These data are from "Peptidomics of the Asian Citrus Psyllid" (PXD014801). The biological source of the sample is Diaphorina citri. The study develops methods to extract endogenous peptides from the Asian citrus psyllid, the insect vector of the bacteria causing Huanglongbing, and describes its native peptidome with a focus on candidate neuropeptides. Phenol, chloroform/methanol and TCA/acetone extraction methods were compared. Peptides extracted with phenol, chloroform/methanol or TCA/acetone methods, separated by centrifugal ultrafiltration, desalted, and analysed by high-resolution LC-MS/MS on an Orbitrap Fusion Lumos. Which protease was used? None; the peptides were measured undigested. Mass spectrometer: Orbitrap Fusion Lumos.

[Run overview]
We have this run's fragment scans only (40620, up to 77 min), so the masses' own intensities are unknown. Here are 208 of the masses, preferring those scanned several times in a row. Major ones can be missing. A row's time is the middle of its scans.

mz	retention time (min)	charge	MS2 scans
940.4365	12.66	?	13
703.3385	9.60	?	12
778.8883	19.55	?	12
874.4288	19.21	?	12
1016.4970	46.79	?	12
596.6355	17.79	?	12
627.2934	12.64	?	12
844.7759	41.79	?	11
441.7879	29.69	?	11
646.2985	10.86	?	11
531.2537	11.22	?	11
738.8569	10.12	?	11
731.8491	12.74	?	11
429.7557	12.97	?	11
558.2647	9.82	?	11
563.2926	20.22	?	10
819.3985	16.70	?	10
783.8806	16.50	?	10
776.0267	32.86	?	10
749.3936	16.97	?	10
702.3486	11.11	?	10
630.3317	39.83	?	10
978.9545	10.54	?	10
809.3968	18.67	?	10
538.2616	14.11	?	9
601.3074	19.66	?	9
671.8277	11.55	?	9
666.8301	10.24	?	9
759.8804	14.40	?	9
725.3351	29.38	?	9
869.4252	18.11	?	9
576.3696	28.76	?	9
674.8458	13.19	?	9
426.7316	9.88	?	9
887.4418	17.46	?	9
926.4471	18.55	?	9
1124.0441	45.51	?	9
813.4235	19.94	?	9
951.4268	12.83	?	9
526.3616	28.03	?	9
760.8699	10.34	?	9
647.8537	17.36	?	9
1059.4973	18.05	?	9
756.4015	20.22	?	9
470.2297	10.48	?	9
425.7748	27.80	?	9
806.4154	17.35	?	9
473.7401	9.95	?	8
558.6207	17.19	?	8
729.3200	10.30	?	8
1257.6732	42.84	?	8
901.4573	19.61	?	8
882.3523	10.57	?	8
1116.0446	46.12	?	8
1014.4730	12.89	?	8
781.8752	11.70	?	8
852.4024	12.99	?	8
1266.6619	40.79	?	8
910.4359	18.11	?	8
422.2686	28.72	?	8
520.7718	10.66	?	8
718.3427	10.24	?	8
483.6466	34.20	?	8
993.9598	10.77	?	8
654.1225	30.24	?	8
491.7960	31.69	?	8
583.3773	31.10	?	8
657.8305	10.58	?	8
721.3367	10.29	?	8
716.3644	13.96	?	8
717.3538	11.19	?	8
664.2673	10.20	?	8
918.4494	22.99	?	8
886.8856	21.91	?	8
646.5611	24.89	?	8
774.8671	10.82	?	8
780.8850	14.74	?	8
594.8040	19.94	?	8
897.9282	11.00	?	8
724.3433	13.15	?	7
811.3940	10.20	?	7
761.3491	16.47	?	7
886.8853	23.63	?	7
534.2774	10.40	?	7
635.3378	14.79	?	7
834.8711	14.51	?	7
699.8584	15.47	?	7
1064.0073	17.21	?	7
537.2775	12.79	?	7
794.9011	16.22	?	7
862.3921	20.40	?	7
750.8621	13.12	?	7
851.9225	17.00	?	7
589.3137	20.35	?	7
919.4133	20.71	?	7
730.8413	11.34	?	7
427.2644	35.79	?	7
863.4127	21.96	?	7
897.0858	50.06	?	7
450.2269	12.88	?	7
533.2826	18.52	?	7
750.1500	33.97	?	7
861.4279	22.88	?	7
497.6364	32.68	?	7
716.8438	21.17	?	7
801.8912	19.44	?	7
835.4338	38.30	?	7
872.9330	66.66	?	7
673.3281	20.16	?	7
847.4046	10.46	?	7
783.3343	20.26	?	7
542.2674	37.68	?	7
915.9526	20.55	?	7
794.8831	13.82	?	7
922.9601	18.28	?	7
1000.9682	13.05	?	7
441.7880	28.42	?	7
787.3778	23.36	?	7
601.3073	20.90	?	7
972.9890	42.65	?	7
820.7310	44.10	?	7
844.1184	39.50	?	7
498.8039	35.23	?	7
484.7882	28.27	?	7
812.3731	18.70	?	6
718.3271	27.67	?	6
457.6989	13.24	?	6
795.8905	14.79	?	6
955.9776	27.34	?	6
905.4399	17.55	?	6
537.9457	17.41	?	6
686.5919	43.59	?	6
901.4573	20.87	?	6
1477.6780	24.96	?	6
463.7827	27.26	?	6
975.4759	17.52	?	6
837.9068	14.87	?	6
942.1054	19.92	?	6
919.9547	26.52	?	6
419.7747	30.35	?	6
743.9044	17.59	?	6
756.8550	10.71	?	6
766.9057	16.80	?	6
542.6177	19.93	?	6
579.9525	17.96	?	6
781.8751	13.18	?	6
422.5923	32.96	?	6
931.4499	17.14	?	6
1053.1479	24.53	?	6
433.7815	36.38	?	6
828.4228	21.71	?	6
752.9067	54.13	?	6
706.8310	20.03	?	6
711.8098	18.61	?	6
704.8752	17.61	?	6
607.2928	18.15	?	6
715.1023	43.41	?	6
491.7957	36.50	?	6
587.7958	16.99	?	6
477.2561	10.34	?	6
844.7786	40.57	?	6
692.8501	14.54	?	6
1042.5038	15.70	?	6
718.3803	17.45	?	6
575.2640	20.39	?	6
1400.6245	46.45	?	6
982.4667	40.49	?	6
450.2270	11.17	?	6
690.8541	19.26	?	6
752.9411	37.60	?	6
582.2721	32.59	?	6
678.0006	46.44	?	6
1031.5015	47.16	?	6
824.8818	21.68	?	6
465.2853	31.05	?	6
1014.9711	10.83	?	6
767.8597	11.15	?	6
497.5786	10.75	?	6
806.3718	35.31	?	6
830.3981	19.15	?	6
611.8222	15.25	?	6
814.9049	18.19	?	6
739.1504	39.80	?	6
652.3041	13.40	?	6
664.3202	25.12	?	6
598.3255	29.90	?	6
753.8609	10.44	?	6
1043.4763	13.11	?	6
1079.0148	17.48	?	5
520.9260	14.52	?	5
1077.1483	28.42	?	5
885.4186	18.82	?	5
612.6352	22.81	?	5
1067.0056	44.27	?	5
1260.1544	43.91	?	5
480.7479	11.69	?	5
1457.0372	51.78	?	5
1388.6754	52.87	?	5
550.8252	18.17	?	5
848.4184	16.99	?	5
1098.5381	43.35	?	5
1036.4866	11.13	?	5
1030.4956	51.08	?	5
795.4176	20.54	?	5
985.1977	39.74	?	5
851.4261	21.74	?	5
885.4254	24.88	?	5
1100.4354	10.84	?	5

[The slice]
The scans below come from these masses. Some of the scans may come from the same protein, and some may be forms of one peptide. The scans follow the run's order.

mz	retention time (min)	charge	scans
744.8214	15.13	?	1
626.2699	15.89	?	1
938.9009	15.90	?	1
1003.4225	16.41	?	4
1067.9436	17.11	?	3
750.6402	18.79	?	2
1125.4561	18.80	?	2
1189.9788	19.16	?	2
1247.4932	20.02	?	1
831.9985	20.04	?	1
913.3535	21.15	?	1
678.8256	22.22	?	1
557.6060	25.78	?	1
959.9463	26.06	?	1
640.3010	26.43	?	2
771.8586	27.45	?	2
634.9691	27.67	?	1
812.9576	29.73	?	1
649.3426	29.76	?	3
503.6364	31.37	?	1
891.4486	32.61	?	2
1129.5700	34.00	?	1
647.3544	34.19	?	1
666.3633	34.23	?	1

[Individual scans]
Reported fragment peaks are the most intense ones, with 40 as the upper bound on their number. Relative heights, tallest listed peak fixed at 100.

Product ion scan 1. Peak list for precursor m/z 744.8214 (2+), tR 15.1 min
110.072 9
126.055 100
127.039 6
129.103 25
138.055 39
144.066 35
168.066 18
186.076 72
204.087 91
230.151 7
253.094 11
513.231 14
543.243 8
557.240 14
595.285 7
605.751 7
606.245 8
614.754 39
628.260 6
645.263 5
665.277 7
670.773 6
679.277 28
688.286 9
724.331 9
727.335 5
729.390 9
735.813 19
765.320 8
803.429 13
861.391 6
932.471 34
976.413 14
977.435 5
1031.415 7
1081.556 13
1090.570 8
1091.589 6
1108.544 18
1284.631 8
Assigned peaks: 513.231: y4; 628.260: y5; 765.320: y6; 1031.415: y8; 645.263: y10^2; 595.285: b5; 724.331: b6; 861.391: b7; 976.413: b8; 557.240: b9^2; 614.754: b10^2; 679.277: b11^2; 605.751: b10-18^2; 606.245: b10-17^2; 735.813: p-18^2; 110.072: Imm-H
ID: KAEEHEHDHDEL (0.99)
Protein: Calreticulin (LOC103507061, A0A3Q0IT49)

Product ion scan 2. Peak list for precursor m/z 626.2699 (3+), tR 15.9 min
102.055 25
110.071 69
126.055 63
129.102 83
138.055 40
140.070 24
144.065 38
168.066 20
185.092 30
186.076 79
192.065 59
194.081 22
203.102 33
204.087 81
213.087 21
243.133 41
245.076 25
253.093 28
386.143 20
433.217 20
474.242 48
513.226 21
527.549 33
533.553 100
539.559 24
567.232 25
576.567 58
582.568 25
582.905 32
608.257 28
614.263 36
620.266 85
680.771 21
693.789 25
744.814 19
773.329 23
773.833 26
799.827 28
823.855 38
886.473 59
Assigned peaks: 513.226: y4; 680.771: y11^2; 744.814: y12^2; 773.329: y13^2; 823.855: y14^2; 243.133: y2-18; 213.087: b2-18; 799.827: b14-18^2; 102.055: a1; 203.102: a2; 620.266: p-18^3; 110.071: Imm-H; 773.833: y13^2+i
ID: ETTGKAEEHEHDHDEL (0.90)
Protein: Calreticulin (LOC103507061, A0A3Q0IT49)

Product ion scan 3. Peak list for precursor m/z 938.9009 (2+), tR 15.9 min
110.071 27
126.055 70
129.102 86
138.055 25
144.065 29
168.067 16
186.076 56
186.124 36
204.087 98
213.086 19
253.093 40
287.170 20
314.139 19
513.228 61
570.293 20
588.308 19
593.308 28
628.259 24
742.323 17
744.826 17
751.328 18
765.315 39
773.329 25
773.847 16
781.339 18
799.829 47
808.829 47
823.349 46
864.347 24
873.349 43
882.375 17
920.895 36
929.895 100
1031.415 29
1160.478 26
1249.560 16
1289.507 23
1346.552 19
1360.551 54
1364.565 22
Same neutral mass as scan 2, in a different charge state and at about the same time. The peaks in common include scan 2's y4, y12^2 and y13^2.
Assigned peaks: 513.228: y4; 628.259: y5; 765.315: y6; 1031.415: y8; 1160.478: y9; 1289.507: y10; 1360.551: y11; 744.826: y12^2; 773.329: y13^2; 588.308: b6; 1249.560: b11; 1364.565: b12; 751.328: b13^2; 808.829: b14^2; 873.349: b15^2; 213.086: b2-18; 314.139: b3-18; 570.293: b6-18; 1346.552: b12-18; 742.323: b13-18^2; 799.829: b14-18^2; 864.347: b15-18^2; 929.895: p-18^2; 186.124: internal GK; 253.093: internal HD; 287.170: internal TGK; 110.071: Imm-H
ID: ETTGKAEEHEHDHDEL (0.99)
Protein: Calreticulin (LOC103507061, A0A3Q0IT49)

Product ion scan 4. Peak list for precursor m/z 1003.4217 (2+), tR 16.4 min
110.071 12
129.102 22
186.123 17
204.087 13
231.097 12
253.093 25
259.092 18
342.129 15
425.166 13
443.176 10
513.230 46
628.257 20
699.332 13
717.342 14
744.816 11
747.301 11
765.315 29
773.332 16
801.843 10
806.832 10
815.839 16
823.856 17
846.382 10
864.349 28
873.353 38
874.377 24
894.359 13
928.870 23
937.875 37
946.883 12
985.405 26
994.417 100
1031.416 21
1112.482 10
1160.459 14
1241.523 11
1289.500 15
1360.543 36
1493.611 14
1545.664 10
Relative to scan 2, the neutral mass is about 129.04 Da heavier. Shared peaks include that scan's y4, y12^2, y13^2 and y14^2.
Assigned peaks: 513.230: y4; 628.257: y5; 765.315: y6; 894.359: y7; 1031.416: y8; 1160.459: y9; 1289.500: y10; 1360.543: y11; 744.816: y12^2; 1545.664: y13; 773.332: y13^2; 823.856: y14^2; 874.377: y15^2; 259.092: b2; 717.342: b7; 846.382: b8; 1112.482: b10; 1241.523: b11; 1493.611: b13; 815.839: b14^2; 873.353: b15^2; 937.875: b16^2; 342.129: b3-18; 443.176: b4-18; 699.332: b7-18; 806.832: b14-18^2; 864.349: b15-18^2; 928.870: b16-18^2; 231.097: a2; 994.417: p-18^2; 186.123: internal GK; 253.093: internal HD; 110.071: Imm-H
ID: EETTGKAEEHEHDHDEL (0.99)
Protein: Calreticulin (LOC103507061, A0A3Q0IT49)

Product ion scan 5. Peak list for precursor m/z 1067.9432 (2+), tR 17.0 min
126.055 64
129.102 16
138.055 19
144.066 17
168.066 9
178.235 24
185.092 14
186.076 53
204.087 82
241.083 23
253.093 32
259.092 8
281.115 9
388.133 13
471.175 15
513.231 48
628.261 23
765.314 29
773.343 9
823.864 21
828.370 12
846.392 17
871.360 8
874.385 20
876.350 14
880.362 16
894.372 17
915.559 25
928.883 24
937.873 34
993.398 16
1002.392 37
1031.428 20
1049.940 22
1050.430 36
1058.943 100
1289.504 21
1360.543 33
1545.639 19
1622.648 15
Relative to scan 4, the neutral mass is about 129.04 Da heavier. Recurring here: that scan's y7, y8, y10, y11, y13, y13^2, y14^2 and y15^2. Moved by the same mass, divided by the ion's charge: that scan's b7 to 846.392 (b8 here), b13 to 1622.648 (b14 here), b14^2 to 880.362 (b15^2 here), b15^2 to 937.873 (b16^2 here), b16^2 to 1002.392 (b17^2 here).
Assigned peaks: 513.231: y4; 628.261: y5; 765.314: y6; 894.372: y7; 1031.428: y8; 1289.504: y10; 1360.543: y11; 1545.639: y13; 773.343: y13^2; 823.864: y14^2; 874.385: y15^2; 259.092: b2; 388.133: b3; 846.392: b8; 1622.648: b14; 880.362: b15^2; 937.873: b16^2; 1002.392: b17^2; 876.350: y7-18; 241.083: b2-18; 471.175: b4-18; 828.370: b8-18; 871.360: b15-18^2; 928.883: b16-18^2; 993.398: b17-18^2; 1058.943: p-18^2; 253.093: internal HD
ID: EEETTGKAEEHEHDHDEL (0.99)
Protein: Calreticulin (LOC103507061, A0A3Q0IT49)

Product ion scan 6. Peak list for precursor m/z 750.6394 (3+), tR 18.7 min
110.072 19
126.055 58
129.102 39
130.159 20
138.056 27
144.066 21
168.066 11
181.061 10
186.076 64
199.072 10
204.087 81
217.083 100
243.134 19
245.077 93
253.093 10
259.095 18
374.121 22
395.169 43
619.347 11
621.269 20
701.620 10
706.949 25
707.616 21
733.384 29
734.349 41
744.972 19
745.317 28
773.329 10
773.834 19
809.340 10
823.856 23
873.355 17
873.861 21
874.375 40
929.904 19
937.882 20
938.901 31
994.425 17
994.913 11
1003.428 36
Relative to scan 5, this peptide measures about 115.02 Da heavier. Recurring here: that scan's y13^2, y14^2 and y15^2. Moved by the same mass, divided by the ion's charge: that scan's b2 to 374.121 (b3 here), b15^2 to 937.882 (b16^2 here).
Assigned peaks: 773.329: y13^2; 823.856: y14^2; 874.375: y15^2; 938.901: y16^2; 1003.428: y17^2; 245.077: b2; 374.121: b3; 937.882: b16^2; 243.134: y2-18; 929.904: y16-18^2; 994.425: y17-18^2; 994.913: y17-17^2; 873.355: b8-17; 217.083: a2; 744.972: p-17^3; 253.093: internal HD; 259.095: internal EE; 110.072: Imm-H; 773.834: y13^2+i
ID: DEEETTGKAEEHEHDHDEL (0.90)
Protein: Calreticulin (LOC103507061, A0A3Q0IT49)

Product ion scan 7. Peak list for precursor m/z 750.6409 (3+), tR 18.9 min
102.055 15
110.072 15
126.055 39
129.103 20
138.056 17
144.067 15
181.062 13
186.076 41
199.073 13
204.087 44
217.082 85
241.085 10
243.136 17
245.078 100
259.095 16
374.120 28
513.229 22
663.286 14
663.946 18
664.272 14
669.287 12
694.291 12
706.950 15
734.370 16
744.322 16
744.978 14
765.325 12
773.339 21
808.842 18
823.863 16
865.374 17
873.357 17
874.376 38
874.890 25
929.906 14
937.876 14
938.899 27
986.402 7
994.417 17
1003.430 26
The same precursor as scan 6 and at about the same time. Recurring here: that scan's b2, b3, b16^2, y13^2, y14^2, y15^2, y16^2 and y17^2.
Assigned peaks: 513.229: y4; 765.325: y6; 773.339: y13^2; 823.863: y14^2; 874.376: y15^2; 938.899: y16^2; 1003.430: y17^2; 669.287: y17^3; 245.078: b2; 374.120: b3; 937.876: b16^2; 243.136: y2-18; 865.374: y15-18^2; 929.906: y16-18^2; 994.417: y17-18^2; 873.357: b8-17; 986.402: b17-18^2; 217.082: a2; 744.978: p-17^3; 241.085: internal EE-18; 259.095: internal EE; 102.055: Imm-E; 110.072: Imm-H
ID: DEEETTGKAEEHEHDHDEL (0.90)
Protein: Calreticulin (LOC103507061, A0A3Q0IT49)

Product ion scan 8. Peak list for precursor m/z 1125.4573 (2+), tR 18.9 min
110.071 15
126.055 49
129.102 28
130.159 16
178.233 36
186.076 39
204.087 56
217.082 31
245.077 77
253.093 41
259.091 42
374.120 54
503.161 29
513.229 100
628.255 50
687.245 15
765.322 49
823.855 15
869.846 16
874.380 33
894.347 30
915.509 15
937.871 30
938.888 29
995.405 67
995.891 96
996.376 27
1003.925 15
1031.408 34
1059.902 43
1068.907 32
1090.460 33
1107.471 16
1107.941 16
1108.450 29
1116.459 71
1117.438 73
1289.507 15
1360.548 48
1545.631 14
The same neutral mass as scan 7, in a different charge state and at about the same time. Shared peaks include scan 7's b2, b3, b16^2, y4, y6, y14^2, y15^2 and y16^2.
Assigned peaks: 513.229: y4; 628.255: y5; 765.322: y6; 894.347: y7; 1031.408: y8; 1289.507: y10; 1360.548: y11; 1545.631: y13; 823.855: y14^2; 874.380: y15^2; 938.888: y16^2; 245.077: b2; 374.120: b3; 503.161: b4; 1090.460: b10; 937.871: b16^2; 995.405: b17^2; 1059.902: b18^2; 687.245: b6-18; 217.082: a2; 1116.459: p-18^2; 253.093: internal HD; 259.091: internal EE; 110.071: Imm-H
ID: DEEETTGKAEEHEHDHDEL (0.99)
Protein: Calreticulin (LOC103507061, A0A3Q0IT49)

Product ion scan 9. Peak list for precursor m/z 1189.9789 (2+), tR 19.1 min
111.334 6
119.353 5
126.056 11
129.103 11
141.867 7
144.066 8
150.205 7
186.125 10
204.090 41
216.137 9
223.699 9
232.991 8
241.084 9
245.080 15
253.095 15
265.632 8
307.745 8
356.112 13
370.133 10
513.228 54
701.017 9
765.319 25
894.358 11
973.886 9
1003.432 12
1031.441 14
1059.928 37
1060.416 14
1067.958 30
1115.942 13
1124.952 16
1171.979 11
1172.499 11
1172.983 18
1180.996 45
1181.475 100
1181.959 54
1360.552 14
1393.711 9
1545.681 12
Relative to scan 7, the neutral mass is about 129.04 Da heavier. Shared peaks include that scan's y4, y6 and y17^2.
Assigned peaks: 513.228: y4; 765.319: y6; 894.358: y7; 1031.441: y8; 1360.552: y11; 1545.681: y13; 1003.432: y17^2; 1067.958: y18^2; 245.080: b2; 1059.928: b18^2; 356.112: b3-18; 1115.942: b19-17^2; 1180.996: p-18^2; 1181.475: p-17^2; 186.125: internal GK; 253.095: internal HD
ID: EDEEETTGKAEEHEHDHDEL (0.90)
Protein: Calreticulin (LOC103507061, A0A3Q0IT49)

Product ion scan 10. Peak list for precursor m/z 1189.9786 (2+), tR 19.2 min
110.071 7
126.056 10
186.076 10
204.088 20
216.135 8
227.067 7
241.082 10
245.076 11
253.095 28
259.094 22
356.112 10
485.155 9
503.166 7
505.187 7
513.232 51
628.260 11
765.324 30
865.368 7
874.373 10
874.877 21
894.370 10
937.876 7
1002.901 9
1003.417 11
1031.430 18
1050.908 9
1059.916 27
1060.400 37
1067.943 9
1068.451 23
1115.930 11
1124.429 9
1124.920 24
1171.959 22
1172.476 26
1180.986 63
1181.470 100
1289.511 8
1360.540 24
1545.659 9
The same precursor as scan 9 and at about the same time. The peaks in common include that scan's y4, y6, y7, y8, y11, y13, y17^2 and y18^2.
Assigned peaks: 513.232: y4; 628.260: y5; 765.324: y6; 894.370: y7; 1031.430: y8; 1289.511: y10; 1360.540: y11; 1545.659: y13; 874.373: y15^2; 1003.417: y17^2; 1067.943: y18^2; 245.076: b2; 503.166: b4; 1059.916: b18^2; 1124.429: b19^2; 865.368: y15-18^2; 227.067: b2-18; 356.112: b3-18; 485.155: b4-18; 1050.908: b18-18^2; 1115.930: b19-17^2; 1180.986: p-18^2; 1181.470: p-17^2; 241.082: internal EE-18; 253.095: internal HD; 259.094: internal EE; 110.071: Imm-H
ID: EDEEETTGKAEEHEHDHDEL (0.99)
Protein: Calreticulin (LOC103507061, A0A3Q0IT49)

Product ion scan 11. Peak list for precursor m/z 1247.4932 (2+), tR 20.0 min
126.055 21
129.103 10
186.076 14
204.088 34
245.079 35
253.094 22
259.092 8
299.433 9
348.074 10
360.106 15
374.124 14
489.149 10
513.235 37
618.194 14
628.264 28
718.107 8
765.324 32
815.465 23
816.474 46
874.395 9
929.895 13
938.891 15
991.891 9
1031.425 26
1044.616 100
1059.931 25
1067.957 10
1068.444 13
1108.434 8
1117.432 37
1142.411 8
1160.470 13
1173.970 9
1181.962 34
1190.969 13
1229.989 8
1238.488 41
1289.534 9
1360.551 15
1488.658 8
Relative to scan 9, the neutral mass is about 115.03 Da heavier. The peaks in common include that scan's y4, y6, y8, y11 and y18^2. Moved by the same mass, divided by the ion's charge: that scan's b2 to 360.106 (b3 here), b18^2 to 1117.432 (b19^2 here).
Assigned peaks: 513.235: y4; 628.264: y5; 765.324: y6; 1031.425: y8; 1160.470: y9; 1360.551: y11; 1488.658: y12; 874.395: y15^2; 1067.957: y18^2; 245.079: b2; 360.106: b3; 489.149: b4; 618.194: b5; 1059.931: b18^2; 1117.432: b19^2; 1181.962: b20^2; 929.895: y16-18^2; 1108.434: b19-18^2; 1238.488: p-18^2; 253.094: internal HD; 259.092: internal EE; 374.124: internal EDE
ID: DEDEEETTGKAEEHEHDHDEL (0.99)
Protein: Calreticulin (LOC103507061, A0A3Q0IT49)

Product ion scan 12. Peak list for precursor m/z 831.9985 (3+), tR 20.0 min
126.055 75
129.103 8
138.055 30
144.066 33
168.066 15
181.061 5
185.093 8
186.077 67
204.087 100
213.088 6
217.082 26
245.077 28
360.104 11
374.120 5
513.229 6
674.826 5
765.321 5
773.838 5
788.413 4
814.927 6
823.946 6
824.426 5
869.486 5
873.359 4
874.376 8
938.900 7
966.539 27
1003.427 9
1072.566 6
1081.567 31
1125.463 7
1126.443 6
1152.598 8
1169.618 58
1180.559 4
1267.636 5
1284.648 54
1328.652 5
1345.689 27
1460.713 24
The same neutral mass as scan 11, at another charge and at about the same time. Shared peaks include that scan's b2, b3, y4, y6 and y15^2.
Assigned peaks: 513.229: y4; 765.321: y6; 874.376: y15^2; 938.900: y16^2; 1003.427: y17^2; 1125.463: y19^2; 245.077: b2; 360.104: b3; 217.082: a2
ID: DEDEEETTGKAEEHEHDHDEL (0.90)
Protein: Calreticulin (LOC103507061, A0A3Q0IT49)

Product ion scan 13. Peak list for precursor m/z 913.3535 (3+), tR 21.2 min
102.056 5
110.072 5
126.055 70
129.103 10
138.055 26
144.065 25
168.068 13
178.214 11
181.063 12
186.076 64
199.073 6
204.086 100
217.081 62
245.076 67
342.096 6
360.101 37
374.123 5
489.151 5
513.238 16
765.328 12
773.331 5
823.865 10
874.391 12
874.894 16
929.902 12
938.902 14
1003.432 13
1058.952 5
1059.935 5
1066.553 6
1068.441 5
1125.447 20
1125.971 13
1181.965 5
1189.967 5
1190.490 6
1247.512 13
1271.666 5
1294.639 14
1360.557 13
Against scan 12, this peptide measures about 244.07 Da heavier. Recurring here: that scan's b2, b3, y4, y6, y15^2, y16^2, y17^2 and y19^2.
Assigned peaks: 513.238: y4; 765.328: y6; 1360.557: y11; 773.331: y13^2; 823.865: y14^2; 874.391: y15^2; 938.902: y16^2; 1003.432: y17^2; 1125.447: y19^2; 1189.967: y20^2; 1247.512: y21^2; 245.076: b2; 360.101: b3; 489.151: b4; 1181.965: b20^2; 929.902: y16-18^2; 1058.952: y18-18^2; 342.096: b3-18; 217.081: a2; 374.123: internal EDE; 102.056: Imm-E; 110.072: Imm-H; 874.894: y15^2+i
ID: DEDEDEEETTGKAEEHEHDHDEL (0.99)
Protein: Calreticulin (LOC103507061, A0A3Q0IT49)

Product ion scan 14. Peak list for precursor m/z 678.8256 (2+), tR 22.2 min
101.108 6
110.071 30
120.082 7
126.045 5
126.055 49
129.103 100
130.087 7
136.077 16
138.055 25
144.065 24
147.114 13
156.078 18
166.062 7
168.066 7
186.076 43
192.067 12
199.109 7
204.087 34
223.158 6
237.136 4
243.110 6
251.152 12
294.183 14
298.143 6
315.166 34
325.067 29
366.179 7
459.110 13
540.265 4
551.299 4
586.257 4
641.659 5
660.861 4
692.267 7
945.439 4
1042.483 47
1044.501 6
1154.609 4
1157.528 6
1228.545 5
Assigned peaks: 147.114: y1; 294.183: y2; 945.439: y8; 1042.483: y9; 1157.528: y10; 1228.545: y11; 315.166: b3; 129.103: y1-18; 130.087: y1-17; 298.143: b3-17; 101.108: a1; 120.082: Imm-F; 136.077: Imm-Y
ID: KADPSGSQEYFK (0.99)
Protein: thioredoxin-dependent peroxiredoxin (LOC103507521, A0A1S4E9G9)

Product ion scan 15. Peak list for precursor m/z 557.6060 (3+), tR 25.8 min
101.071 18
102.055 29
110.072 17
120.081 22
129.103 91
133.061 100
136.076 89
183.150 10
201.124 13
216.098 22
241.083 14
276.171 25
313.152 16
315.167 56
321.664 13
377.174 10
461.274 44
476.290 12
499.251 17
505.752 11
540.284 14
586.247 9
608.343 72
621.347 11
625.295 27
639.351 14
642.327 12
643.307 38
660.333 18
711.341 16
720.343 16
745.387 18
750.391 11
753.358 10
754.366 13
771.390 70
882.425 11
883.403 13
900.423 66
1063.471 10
Relative to scan 14, this peptide measures about 314.16 Da heavier. Recurring here: scan 14's b3. Moved by the same mass: that scan's y1 to 461.274 (y4 here), y2 to 608.343 (y5 here).
Assigned peaks: 133.061: y1; 461.274: y4; 608.343: y5; 315.167: b3; 499.251: b5; 643.307: b7; 1063.471: b10; 720.343: b13^2; 505.752: y8-18^2; 625.295: b7-18; 313.152: b7-18^2; 753.358: b8-18; 711.341: b13-18^2; 201.124: internal TV; 216.098: internal SQ; 276.171: internal FK; 476.290: internal FKTV; 540.284: internal YFKT; 586.247: internal PSGSQE; 101.071: Imm-Q; 102.055: Imm-E; 120.081: Imm-F; 136.076: Imm-Y
ID: KADPSGSQEYFKTVN (0.99)
Protein: thioredoxin-dependent peroxiredoxin (LOC103507521, A0A1S4E9G9)

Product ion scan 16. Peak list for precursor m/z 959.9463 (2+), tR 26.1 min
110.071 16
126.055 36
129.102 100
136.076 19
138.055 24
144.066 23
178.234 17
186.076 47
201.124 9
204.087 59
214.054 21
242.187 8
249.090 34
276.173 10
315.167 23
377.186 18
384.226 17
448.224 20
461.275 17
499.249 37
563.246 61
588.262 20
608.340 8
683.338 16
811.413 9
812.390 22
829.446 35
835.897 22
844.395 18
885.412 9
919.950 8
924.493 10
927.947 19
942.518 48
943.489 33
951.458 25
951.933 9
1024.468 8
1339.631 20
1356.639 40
Compared with scan 15, this peptide measures about 248.08 Da heavier. Recurring here: that scan's y4 and y5. Shifted by that mass, divided by the ion's charge: that scan's b3 to 563.246 (b5 here), b13^2 to 844.395 (b15^2 here).
Assigned peaks: 461.275: y4; 608.340: y5; 1356.639: y12; 835.897: y15^2; 249.090: b2; 377.186: b3; 448.224: b4; 563.246: b5; 844.395: b15^2; 315.167: y3-18; 1339.631: y12-17; 384.226: b4-64; 499.249: b5-64; 683.338: b7-64; 885.412: b16-17^2; 927.947: p-64^2; 136.076: Imm-Y
ID: TM(ox)KADPSGSQEYFKTVN (0.90)
Protein: thioredoxin-dependent peroxiredoxin (LOC103507521, A0A1S4E9G9)

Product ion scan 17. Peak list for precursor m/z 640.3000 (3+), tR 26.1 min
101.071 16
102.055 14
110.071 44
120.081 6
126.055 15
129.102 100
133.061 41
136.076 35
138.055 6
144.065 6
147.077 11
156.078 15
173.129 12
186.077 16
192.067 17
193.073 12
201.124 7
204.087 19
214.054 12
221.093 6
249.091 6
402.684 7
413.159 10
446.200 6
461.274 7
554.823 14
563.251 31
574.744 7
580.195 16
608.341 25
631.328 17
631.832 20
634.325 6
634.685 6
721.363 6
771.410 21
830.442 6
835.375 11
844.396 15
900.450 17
Same neutral mass as scan 16, in a different charge state and at about the same time. Recurring here: scan 16's b2, b5, b15^2, y4 and y5.
Assigned peaks: 133.061: y1; 461.274: y4; 608.341: y5; 771.410: y6; 900.450: y7; 249.091: b2; 563.251: b5; 402.684: b8^2; 446.200: b9^2; 574.744: b11^2; 844.396: b15^2; 835.375: b15-18^2; 221.093: a2; 101.071: Imm-Q; 102.055: Imm-E; 120.081: Imm-F; 136.076: Imm-Y
ID: TM(ox)KADPSGSQEYFKTVN (0.99)
Protein: thioredoxin-dependent peroxiredoxin (LOC103507521, A0A1S4E9G9)

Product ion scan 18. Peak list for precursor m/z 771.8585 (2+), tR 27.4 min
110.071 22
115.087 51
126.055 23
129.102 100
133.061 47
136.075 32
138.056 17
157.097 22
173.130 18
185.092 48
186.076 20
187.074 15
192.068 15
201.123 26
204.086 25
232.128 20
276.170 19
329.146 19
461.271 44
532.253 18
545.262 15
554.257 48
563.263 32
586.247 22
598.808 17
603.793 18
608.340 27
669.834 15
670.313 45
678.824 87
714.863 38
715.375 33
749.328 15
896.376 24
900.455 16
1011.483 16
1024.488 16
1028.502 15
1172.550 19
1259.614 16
Compared with scan 15, this peptide measures about 128.09 Da lighter. The peaks in common include scan 15's y1, y4 and y5. Moved by the same mass: scan 15's b3 to 187.074 (b2 here).
Assigned peaks: 133.061: y1; 232.128: y2; 461.271: y4; 608.340: y5; 900.455: y7; 1028.502: y8; 1172.550: y10; 678.824: y12^2; 187.074: b2; 1011.483: y8-17; 670.313: y12-17^2; 329.146: internal PSGS; 586.247: internal PSGSQE; 136.075: Imm-Y
ID: ADPSGSQEYFKTVN (0.99)
Protein: thioredoxin-dependent peroxiredoxin (LOC103507521, A0A1S4E9G9)

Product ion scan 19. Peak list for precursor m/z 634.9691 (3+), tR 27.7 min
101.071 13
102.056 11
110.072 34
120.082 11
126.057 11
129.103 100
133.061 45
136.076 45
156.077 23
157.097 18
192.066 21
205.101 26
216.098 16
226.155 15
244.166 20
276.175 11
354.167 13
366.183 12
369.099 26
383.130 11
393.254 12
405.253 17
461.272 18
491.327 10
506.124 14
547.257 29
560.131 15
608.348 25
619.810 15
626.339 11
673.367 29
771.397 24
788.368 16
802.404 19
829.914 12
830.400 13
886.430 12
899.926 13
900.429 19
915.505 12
Against scan 16, this peptide measures about 15.99 Da lighter. Recurring here: that scan's y4 and y5. Shifted by that mass: scan 16's b5 to 547.257.
Assigned peaks: 133.061: y1; 461.272: y4; 608.348: y5; 771.397: y6; 900.429: y7; 547.257: b5; 788.368: b8; 205.101: a2; 101.071: Imm-Q; 102.056: Imm-E; 120.082: Imm-F; 136.076: Imm-Y
ID: TMKADPSGSQEYFKTVN (0.90)
Protein: thioredoxin-dependent peroxiredoxin (LOC103507521, A0A1S4E9G9)

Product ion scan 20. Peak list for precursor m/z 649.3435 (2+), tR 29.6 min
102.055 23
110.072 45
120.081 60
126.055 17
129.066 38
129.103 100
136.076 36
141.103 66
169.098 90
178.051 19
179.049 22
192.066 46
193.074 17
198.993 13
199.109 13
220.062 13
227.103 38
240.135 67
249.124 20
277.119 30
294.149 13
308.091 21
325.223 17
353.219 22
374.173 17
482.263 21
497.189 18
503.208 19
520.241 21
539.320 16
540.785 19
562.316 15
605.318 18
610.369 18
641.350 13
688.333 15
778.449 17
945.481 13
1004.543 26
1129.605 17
Assigned peaks: 294.149: y2; 520.241: y4; 688.333: y6; 169.098: b2; 240.135: b3; 353.219: b4; 482.263: b5; 778.449: b8; 1004.543: b10; 129.066: y1-18; 605.318: y11-17^2; 141.103: a2; 325.223: a4; 199.109: internal PE-28; 227.103: internal PE; 249.124: internal EF-28; 277.119: internal EF; 374.173: internal PEF; 539.320: internal PALEK; 102.055: Imm-E; 120.081: Imm-F
ID: APALEKPAPEFE-(amid) (0.99)
Protein: thioredoxin-dependent peroxiredoxin (LOC103507521, A0A1S4E9G9)

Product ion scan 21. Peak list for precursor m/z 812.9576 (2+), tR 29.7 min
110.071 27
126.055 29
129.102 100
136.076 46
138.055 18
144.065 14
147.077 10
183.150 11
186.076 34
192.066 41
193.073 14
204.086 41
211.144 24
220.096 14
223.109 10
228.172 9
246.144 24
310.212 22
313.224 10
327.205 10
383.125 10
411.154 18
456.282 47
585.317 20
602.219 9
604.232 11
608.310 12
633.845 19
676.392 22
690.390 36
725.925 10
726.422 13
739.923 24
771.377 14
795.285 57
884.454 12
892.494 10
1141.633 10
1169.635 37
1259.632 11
Assigned peaks: 147.077: y1; 246.144: y2; 456.282: y4; 892.494: y8; 313.224: b3; 1169.635: b10; 585.317: b10^2; 633.845: b11^2; 690.390: b12^2; 739.923: b13^2; 1141.633: a10; 310.212: internal PLV; 110.071: Imm-H; 136.076: Imm-Y
ID: KALYEKGELHPLVQ (0.90)
Protein: Glutaredoxin-2, mitochondrial (LOC103505055, A0A1S4E6Y6)

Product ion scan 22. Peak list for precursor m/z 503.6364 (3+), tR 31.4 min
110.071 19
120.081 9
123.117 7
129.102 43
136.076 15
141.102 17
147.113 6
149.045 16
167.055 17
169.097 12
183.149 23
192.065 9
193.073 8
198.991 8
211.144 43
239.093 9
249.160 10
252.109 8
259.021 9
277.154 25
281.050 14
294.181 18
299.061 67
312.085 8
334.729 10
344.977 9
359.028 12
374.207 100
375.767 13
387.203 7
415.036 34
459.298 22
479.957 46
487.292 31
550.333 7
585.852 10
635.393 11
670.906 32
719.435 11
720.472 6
Assigned peaks: 147.113: y1; 720.472: y6; 550.333: y9^2; 585.852: y10^2; 635.393: y11^2; 670.906: y12^2; 719.435: y13^2; 479.957: y13^3; 169.097: b2; 129.102: y1-18; 141.102: a2; 110.071: Imm-H; 120.081: Imm-F
ID: APAVAHEIGKIFKK (0.98)
Protein: Uncharacterized protein LOC103521603 (LOC103521603, A0A1S3DN85)

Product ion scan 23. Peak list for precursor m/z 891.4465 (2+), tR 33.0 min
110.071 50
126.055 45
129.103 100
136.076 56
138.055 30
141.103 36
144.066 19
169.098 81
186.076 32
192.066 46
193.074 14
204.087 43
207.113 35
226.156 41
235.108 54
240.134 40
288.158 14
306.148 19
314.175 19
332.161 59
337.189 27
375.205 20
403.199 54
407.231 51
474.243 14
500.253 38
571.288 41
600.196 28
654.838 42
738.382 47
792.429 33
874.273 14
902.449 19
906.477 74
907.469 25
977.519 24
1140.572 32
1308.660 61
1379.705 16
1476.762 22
Assigned peaks: 407.231: y3; 738.382: y6; 906.477: y8; 977.519: y9; 1140.572: y10; 1308.660: y12; 654.838: y12^2; 1379.705: y13; 1476.762: y14; 235.108: b2; 306.148: b3; 403.199: b4; 474.243: b5; 571.288: b6; 207.113: a2; 375.205: a4; 141.103: internal AP-28; 169.098: internal AP; 226.156: internal PK; 240.134: internal APA; 332.161: internal YAP; 337.189: internal APAP; 500.253: internal PAPAY; 136.076: Imm-Y
ID: AYAPAPAYAPAPAYPKY (0.99)
Protein: LOW QUALITY PROTEIN: cuticle protein-like (LOC103515659, A0A1S3DBW7)

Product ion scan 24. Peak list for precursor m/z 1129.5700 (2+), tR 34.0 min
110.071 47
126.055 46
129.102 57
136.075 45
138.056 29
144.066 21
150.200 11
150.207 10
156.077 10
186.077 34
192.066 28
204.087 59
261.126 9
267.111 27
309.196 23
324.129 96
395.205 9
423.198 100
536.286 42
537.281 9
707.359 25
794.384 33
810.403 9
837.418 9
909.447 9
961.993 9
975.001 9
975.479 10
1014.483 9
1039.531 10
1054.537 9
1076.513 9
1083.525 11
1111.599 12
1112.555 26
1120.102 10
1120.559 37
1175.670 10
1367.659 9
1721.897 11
Assigned peaks: 1111.599: y9; 267.111: b2; 324.129: b3; 423.198: b4; 536.286: b5; 707.359: b7; 794.384: b8; 1076.513: b11; 975.001: b19^2; 909.447: y17-18^2; 395.205: a4; 1120.559: p-18^2; 110.071: Imm-H; 136.075: Imm-Y
ID: (ac)-SHGVLGNSPNAAMNKTVLDKY (0.90)
Protein: glutamine synthetase (LOC103513816, A0A1S4EH34)

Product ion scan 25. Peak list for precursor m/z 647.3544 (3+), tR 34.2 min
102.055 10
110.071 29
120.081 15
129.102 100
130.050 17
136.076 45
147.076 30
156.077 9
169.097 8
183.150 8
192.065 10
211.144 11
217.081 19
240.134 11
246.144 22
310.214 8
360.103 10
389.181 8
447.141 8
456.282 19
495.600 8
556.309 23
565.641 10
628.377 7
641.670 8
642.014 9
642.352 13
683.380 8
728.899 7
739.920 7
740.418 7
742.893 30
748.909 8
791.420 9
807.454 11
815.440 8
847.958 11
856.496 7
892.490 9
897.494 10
Relative to scan 21, this peptide measures about 315.14 Da heavier. The peaks in common include that scan's y1, y2, y4 and y8. Shifted by that mass, divided by the ion's charge: that scan's b10^2 to 742.893 (b13^2 here), b12^2 to 847.958 (b15^2 here), b13^2 to 897.494 (b16^2 here).
Assigned peaks: 147.076: y1; 246.144: y2; 456.282: y4; 892.490: y8; 748.909: y13^2; 217.081: b2; 742.893: b13^2; 847.958: b15^2; 897.494: b16^2; 130.050: y1-17; 183.150: internal PL-28; 211.144: internal PL; 310.214: internal PLV; 102.055: Imm-E; 110.071: Imm-H; 136.076: Imm-Y
ID: TDVKALYEKGELHPLVQ (0.99)
Protein: Glutaredoxin-2, mitochondrial (LOC103505055, A0A1S4E6Y6)

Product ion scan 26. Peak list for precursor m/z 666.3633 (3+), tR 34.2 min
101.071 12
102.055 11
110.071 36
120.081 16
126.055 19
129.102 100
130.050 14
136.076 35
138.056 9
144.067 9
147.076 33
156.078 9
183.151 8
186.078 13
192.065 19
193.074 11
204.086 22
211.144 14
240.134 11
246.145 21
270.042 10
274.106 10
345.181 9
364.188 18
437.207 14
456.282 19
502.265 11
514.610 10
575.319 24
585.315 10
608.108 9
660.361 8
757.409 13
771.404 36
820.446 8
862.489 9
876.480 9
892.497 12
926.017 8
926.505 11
Relative to scan 25, this peptide measures about 57.03 Da heavier. The peaks in common include that scan's y1, y2, y4 and y8. Shifted by that mass, divided by the ion's charge: that scan's b2 to 274.106 (b3 here), b13^2 to 771.404 (b14^2 here), b15^2 to 876.480 (b16^2 here), b16^2 to 926.017 (b17^2 here).
Assigned peaks: 147.076: y1; 246.145: y2; 456.282: y4; 892.497: y8; 575.319: y10^2; 862.489: y15^2; 274.106: b3; 771.404: b14^2; 876.480: b16^2; 926.017: b17^2; 130.050: y1-17; 660.361: p-18^3; 183.151: internal PL-28; 211.144: internal PL; 101.071: Imm-Q; 102.055: Imm-E; 110.071: Imm-H; 136.076: Imm-Y
ID: GTDVKALYEKGELHPLVQ (0.90)
Protein: Glutaredoxin-2, mitochondrial (LOC103505055, A0A1S4E6Y6)

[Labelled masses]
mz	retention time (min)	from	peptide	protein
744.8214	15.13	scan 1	KAEEHEHDHDEL	Calreticulin (A0A3Q0IT49)
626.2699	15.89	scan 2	ETTGKAEEHEHDHDEL	Calreticulin (A0A3Q0IT49)
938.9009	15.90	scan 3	ETTGKAEEHEHDHDEL	Calreticulin (A0A3Q0IT49)
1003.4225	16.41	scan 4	EETTGKAEEHEHDHDEL	Calreticulin (A0A3Q0IT49)
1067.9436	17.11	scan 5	EEETTGKAEEHEHDHDEL	Calreticulin (A0A3Q0IT49)
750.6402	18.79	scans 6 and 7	DEEETTGKAEEHEHDHDEL	Calreticulin (A0A3Q0IT49)
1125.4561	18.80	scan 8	DEEETTGKAEEHEHDHDEL	Calreticulin (A0A3Q0IT49)
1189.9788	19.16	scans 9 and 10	EDEEETTGKAEEHEHDHDEL	Calreticulin (A0A3Q0IT49)
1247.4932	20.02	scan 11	DEDEEETTGKAEEHEHDHDEL	Calreticulin (A0A3Q0IT49)
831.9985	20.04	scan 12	DEDEEETTGKAEEHEHDHDEL	Calreticulin (A0A3Q0IT49)
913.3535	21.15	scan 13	DEDEDEEETTGKAEEHEHDHDEL	Calreticulin (A0A3Q0IT49)
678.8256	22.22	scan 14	KADPSGSQEYFK	thioredoxin-dependent peroxiredoxin (A0A1S4E9G9)
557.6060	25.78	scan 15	KADPSGSQEYFKTVN	thioredoxin-dependent peroxiredoxin (A0A1S4E9G9)
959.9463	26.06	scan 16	TM(ox)KADPSGSQEYFKTVN	thioredoxin-dependent peroxiredoxin (A0A1S4E9G9)
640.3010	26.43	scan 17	TM(ox)KADPSGSQEYFKTVN	thioredoxin-dependent peroxiredoxin (A0A1S4E9G9)
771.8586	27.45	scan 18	ADPSGSQEYFKTVN	thioredoxin-dependent peroxiredoxin (A0A1S4E9G9)
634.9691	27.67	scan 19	TMKADPSGSQEYFKTVN	thioredoxin-dependent peroxiredoxin (A0A1S4E9G9)
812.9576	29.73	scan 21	KALYEKGELHPLVQ	Glutaredoxin-2, mitochondrial (A0A1S4E6Y6)
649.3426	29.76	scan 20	APALEKPAPEFE-(amid)	thioredoxin-dependent peroxiredoxin (A0A1S4E9G9)
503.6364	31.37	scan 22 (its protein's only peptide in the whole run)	APAVAHEIGKIFKK	Uncharacterized protein LOC103521603 (A0A1S3DN85) (rests on one peptide)
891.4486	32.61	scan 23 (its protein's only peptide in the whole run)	AYAPAPAYAPAPAYPKY	LOW QUALITY PROTEIN: cuticle protein-like (A0A1S3DBW7) (rests on one peptide)
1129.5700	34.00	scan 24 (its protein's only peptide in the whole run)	(ac)-SHGVLGNSPNAAMNKTVLDKY	glutamine synthetase (A0A1S4EH34) (rests on one peptide)
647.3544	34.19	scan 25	TDVKALYEKGELHPLVQ	Glutaredoxin-2, mitochondrial (A0A1S4E6Y6)
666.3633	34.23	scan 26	GTDVKALYEKGELHPLVQ	Glutaredoxin-2, mitochondrial (A0A1S4E6Y6)

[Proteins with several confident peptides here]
- Scans 1, 2, 3, 4, 5, 6, 7, 8, 9, 10, 11, 12 and 13: 8 peptides of Calreticulin (LOC103507061, A0A3Q0IT49). These scans cover residues 357-379 of its 379 residues.
- Scans 14, 15, 16, 17, 18, 19 and 20: 5 peptides of thioredoxin-dependent peroxiredoxin (LOC103507521, A0A1S4E9G9). These scans cover residues 2-13 and 179-195 of its 195 residues.
- Scans 21, 25 and 26: 3 peptides of Glutaredoxin-2, mitochondrial (LOC103505055, A0A1S4E6Y6). These scans cover residues 105-122 of its 122 residues.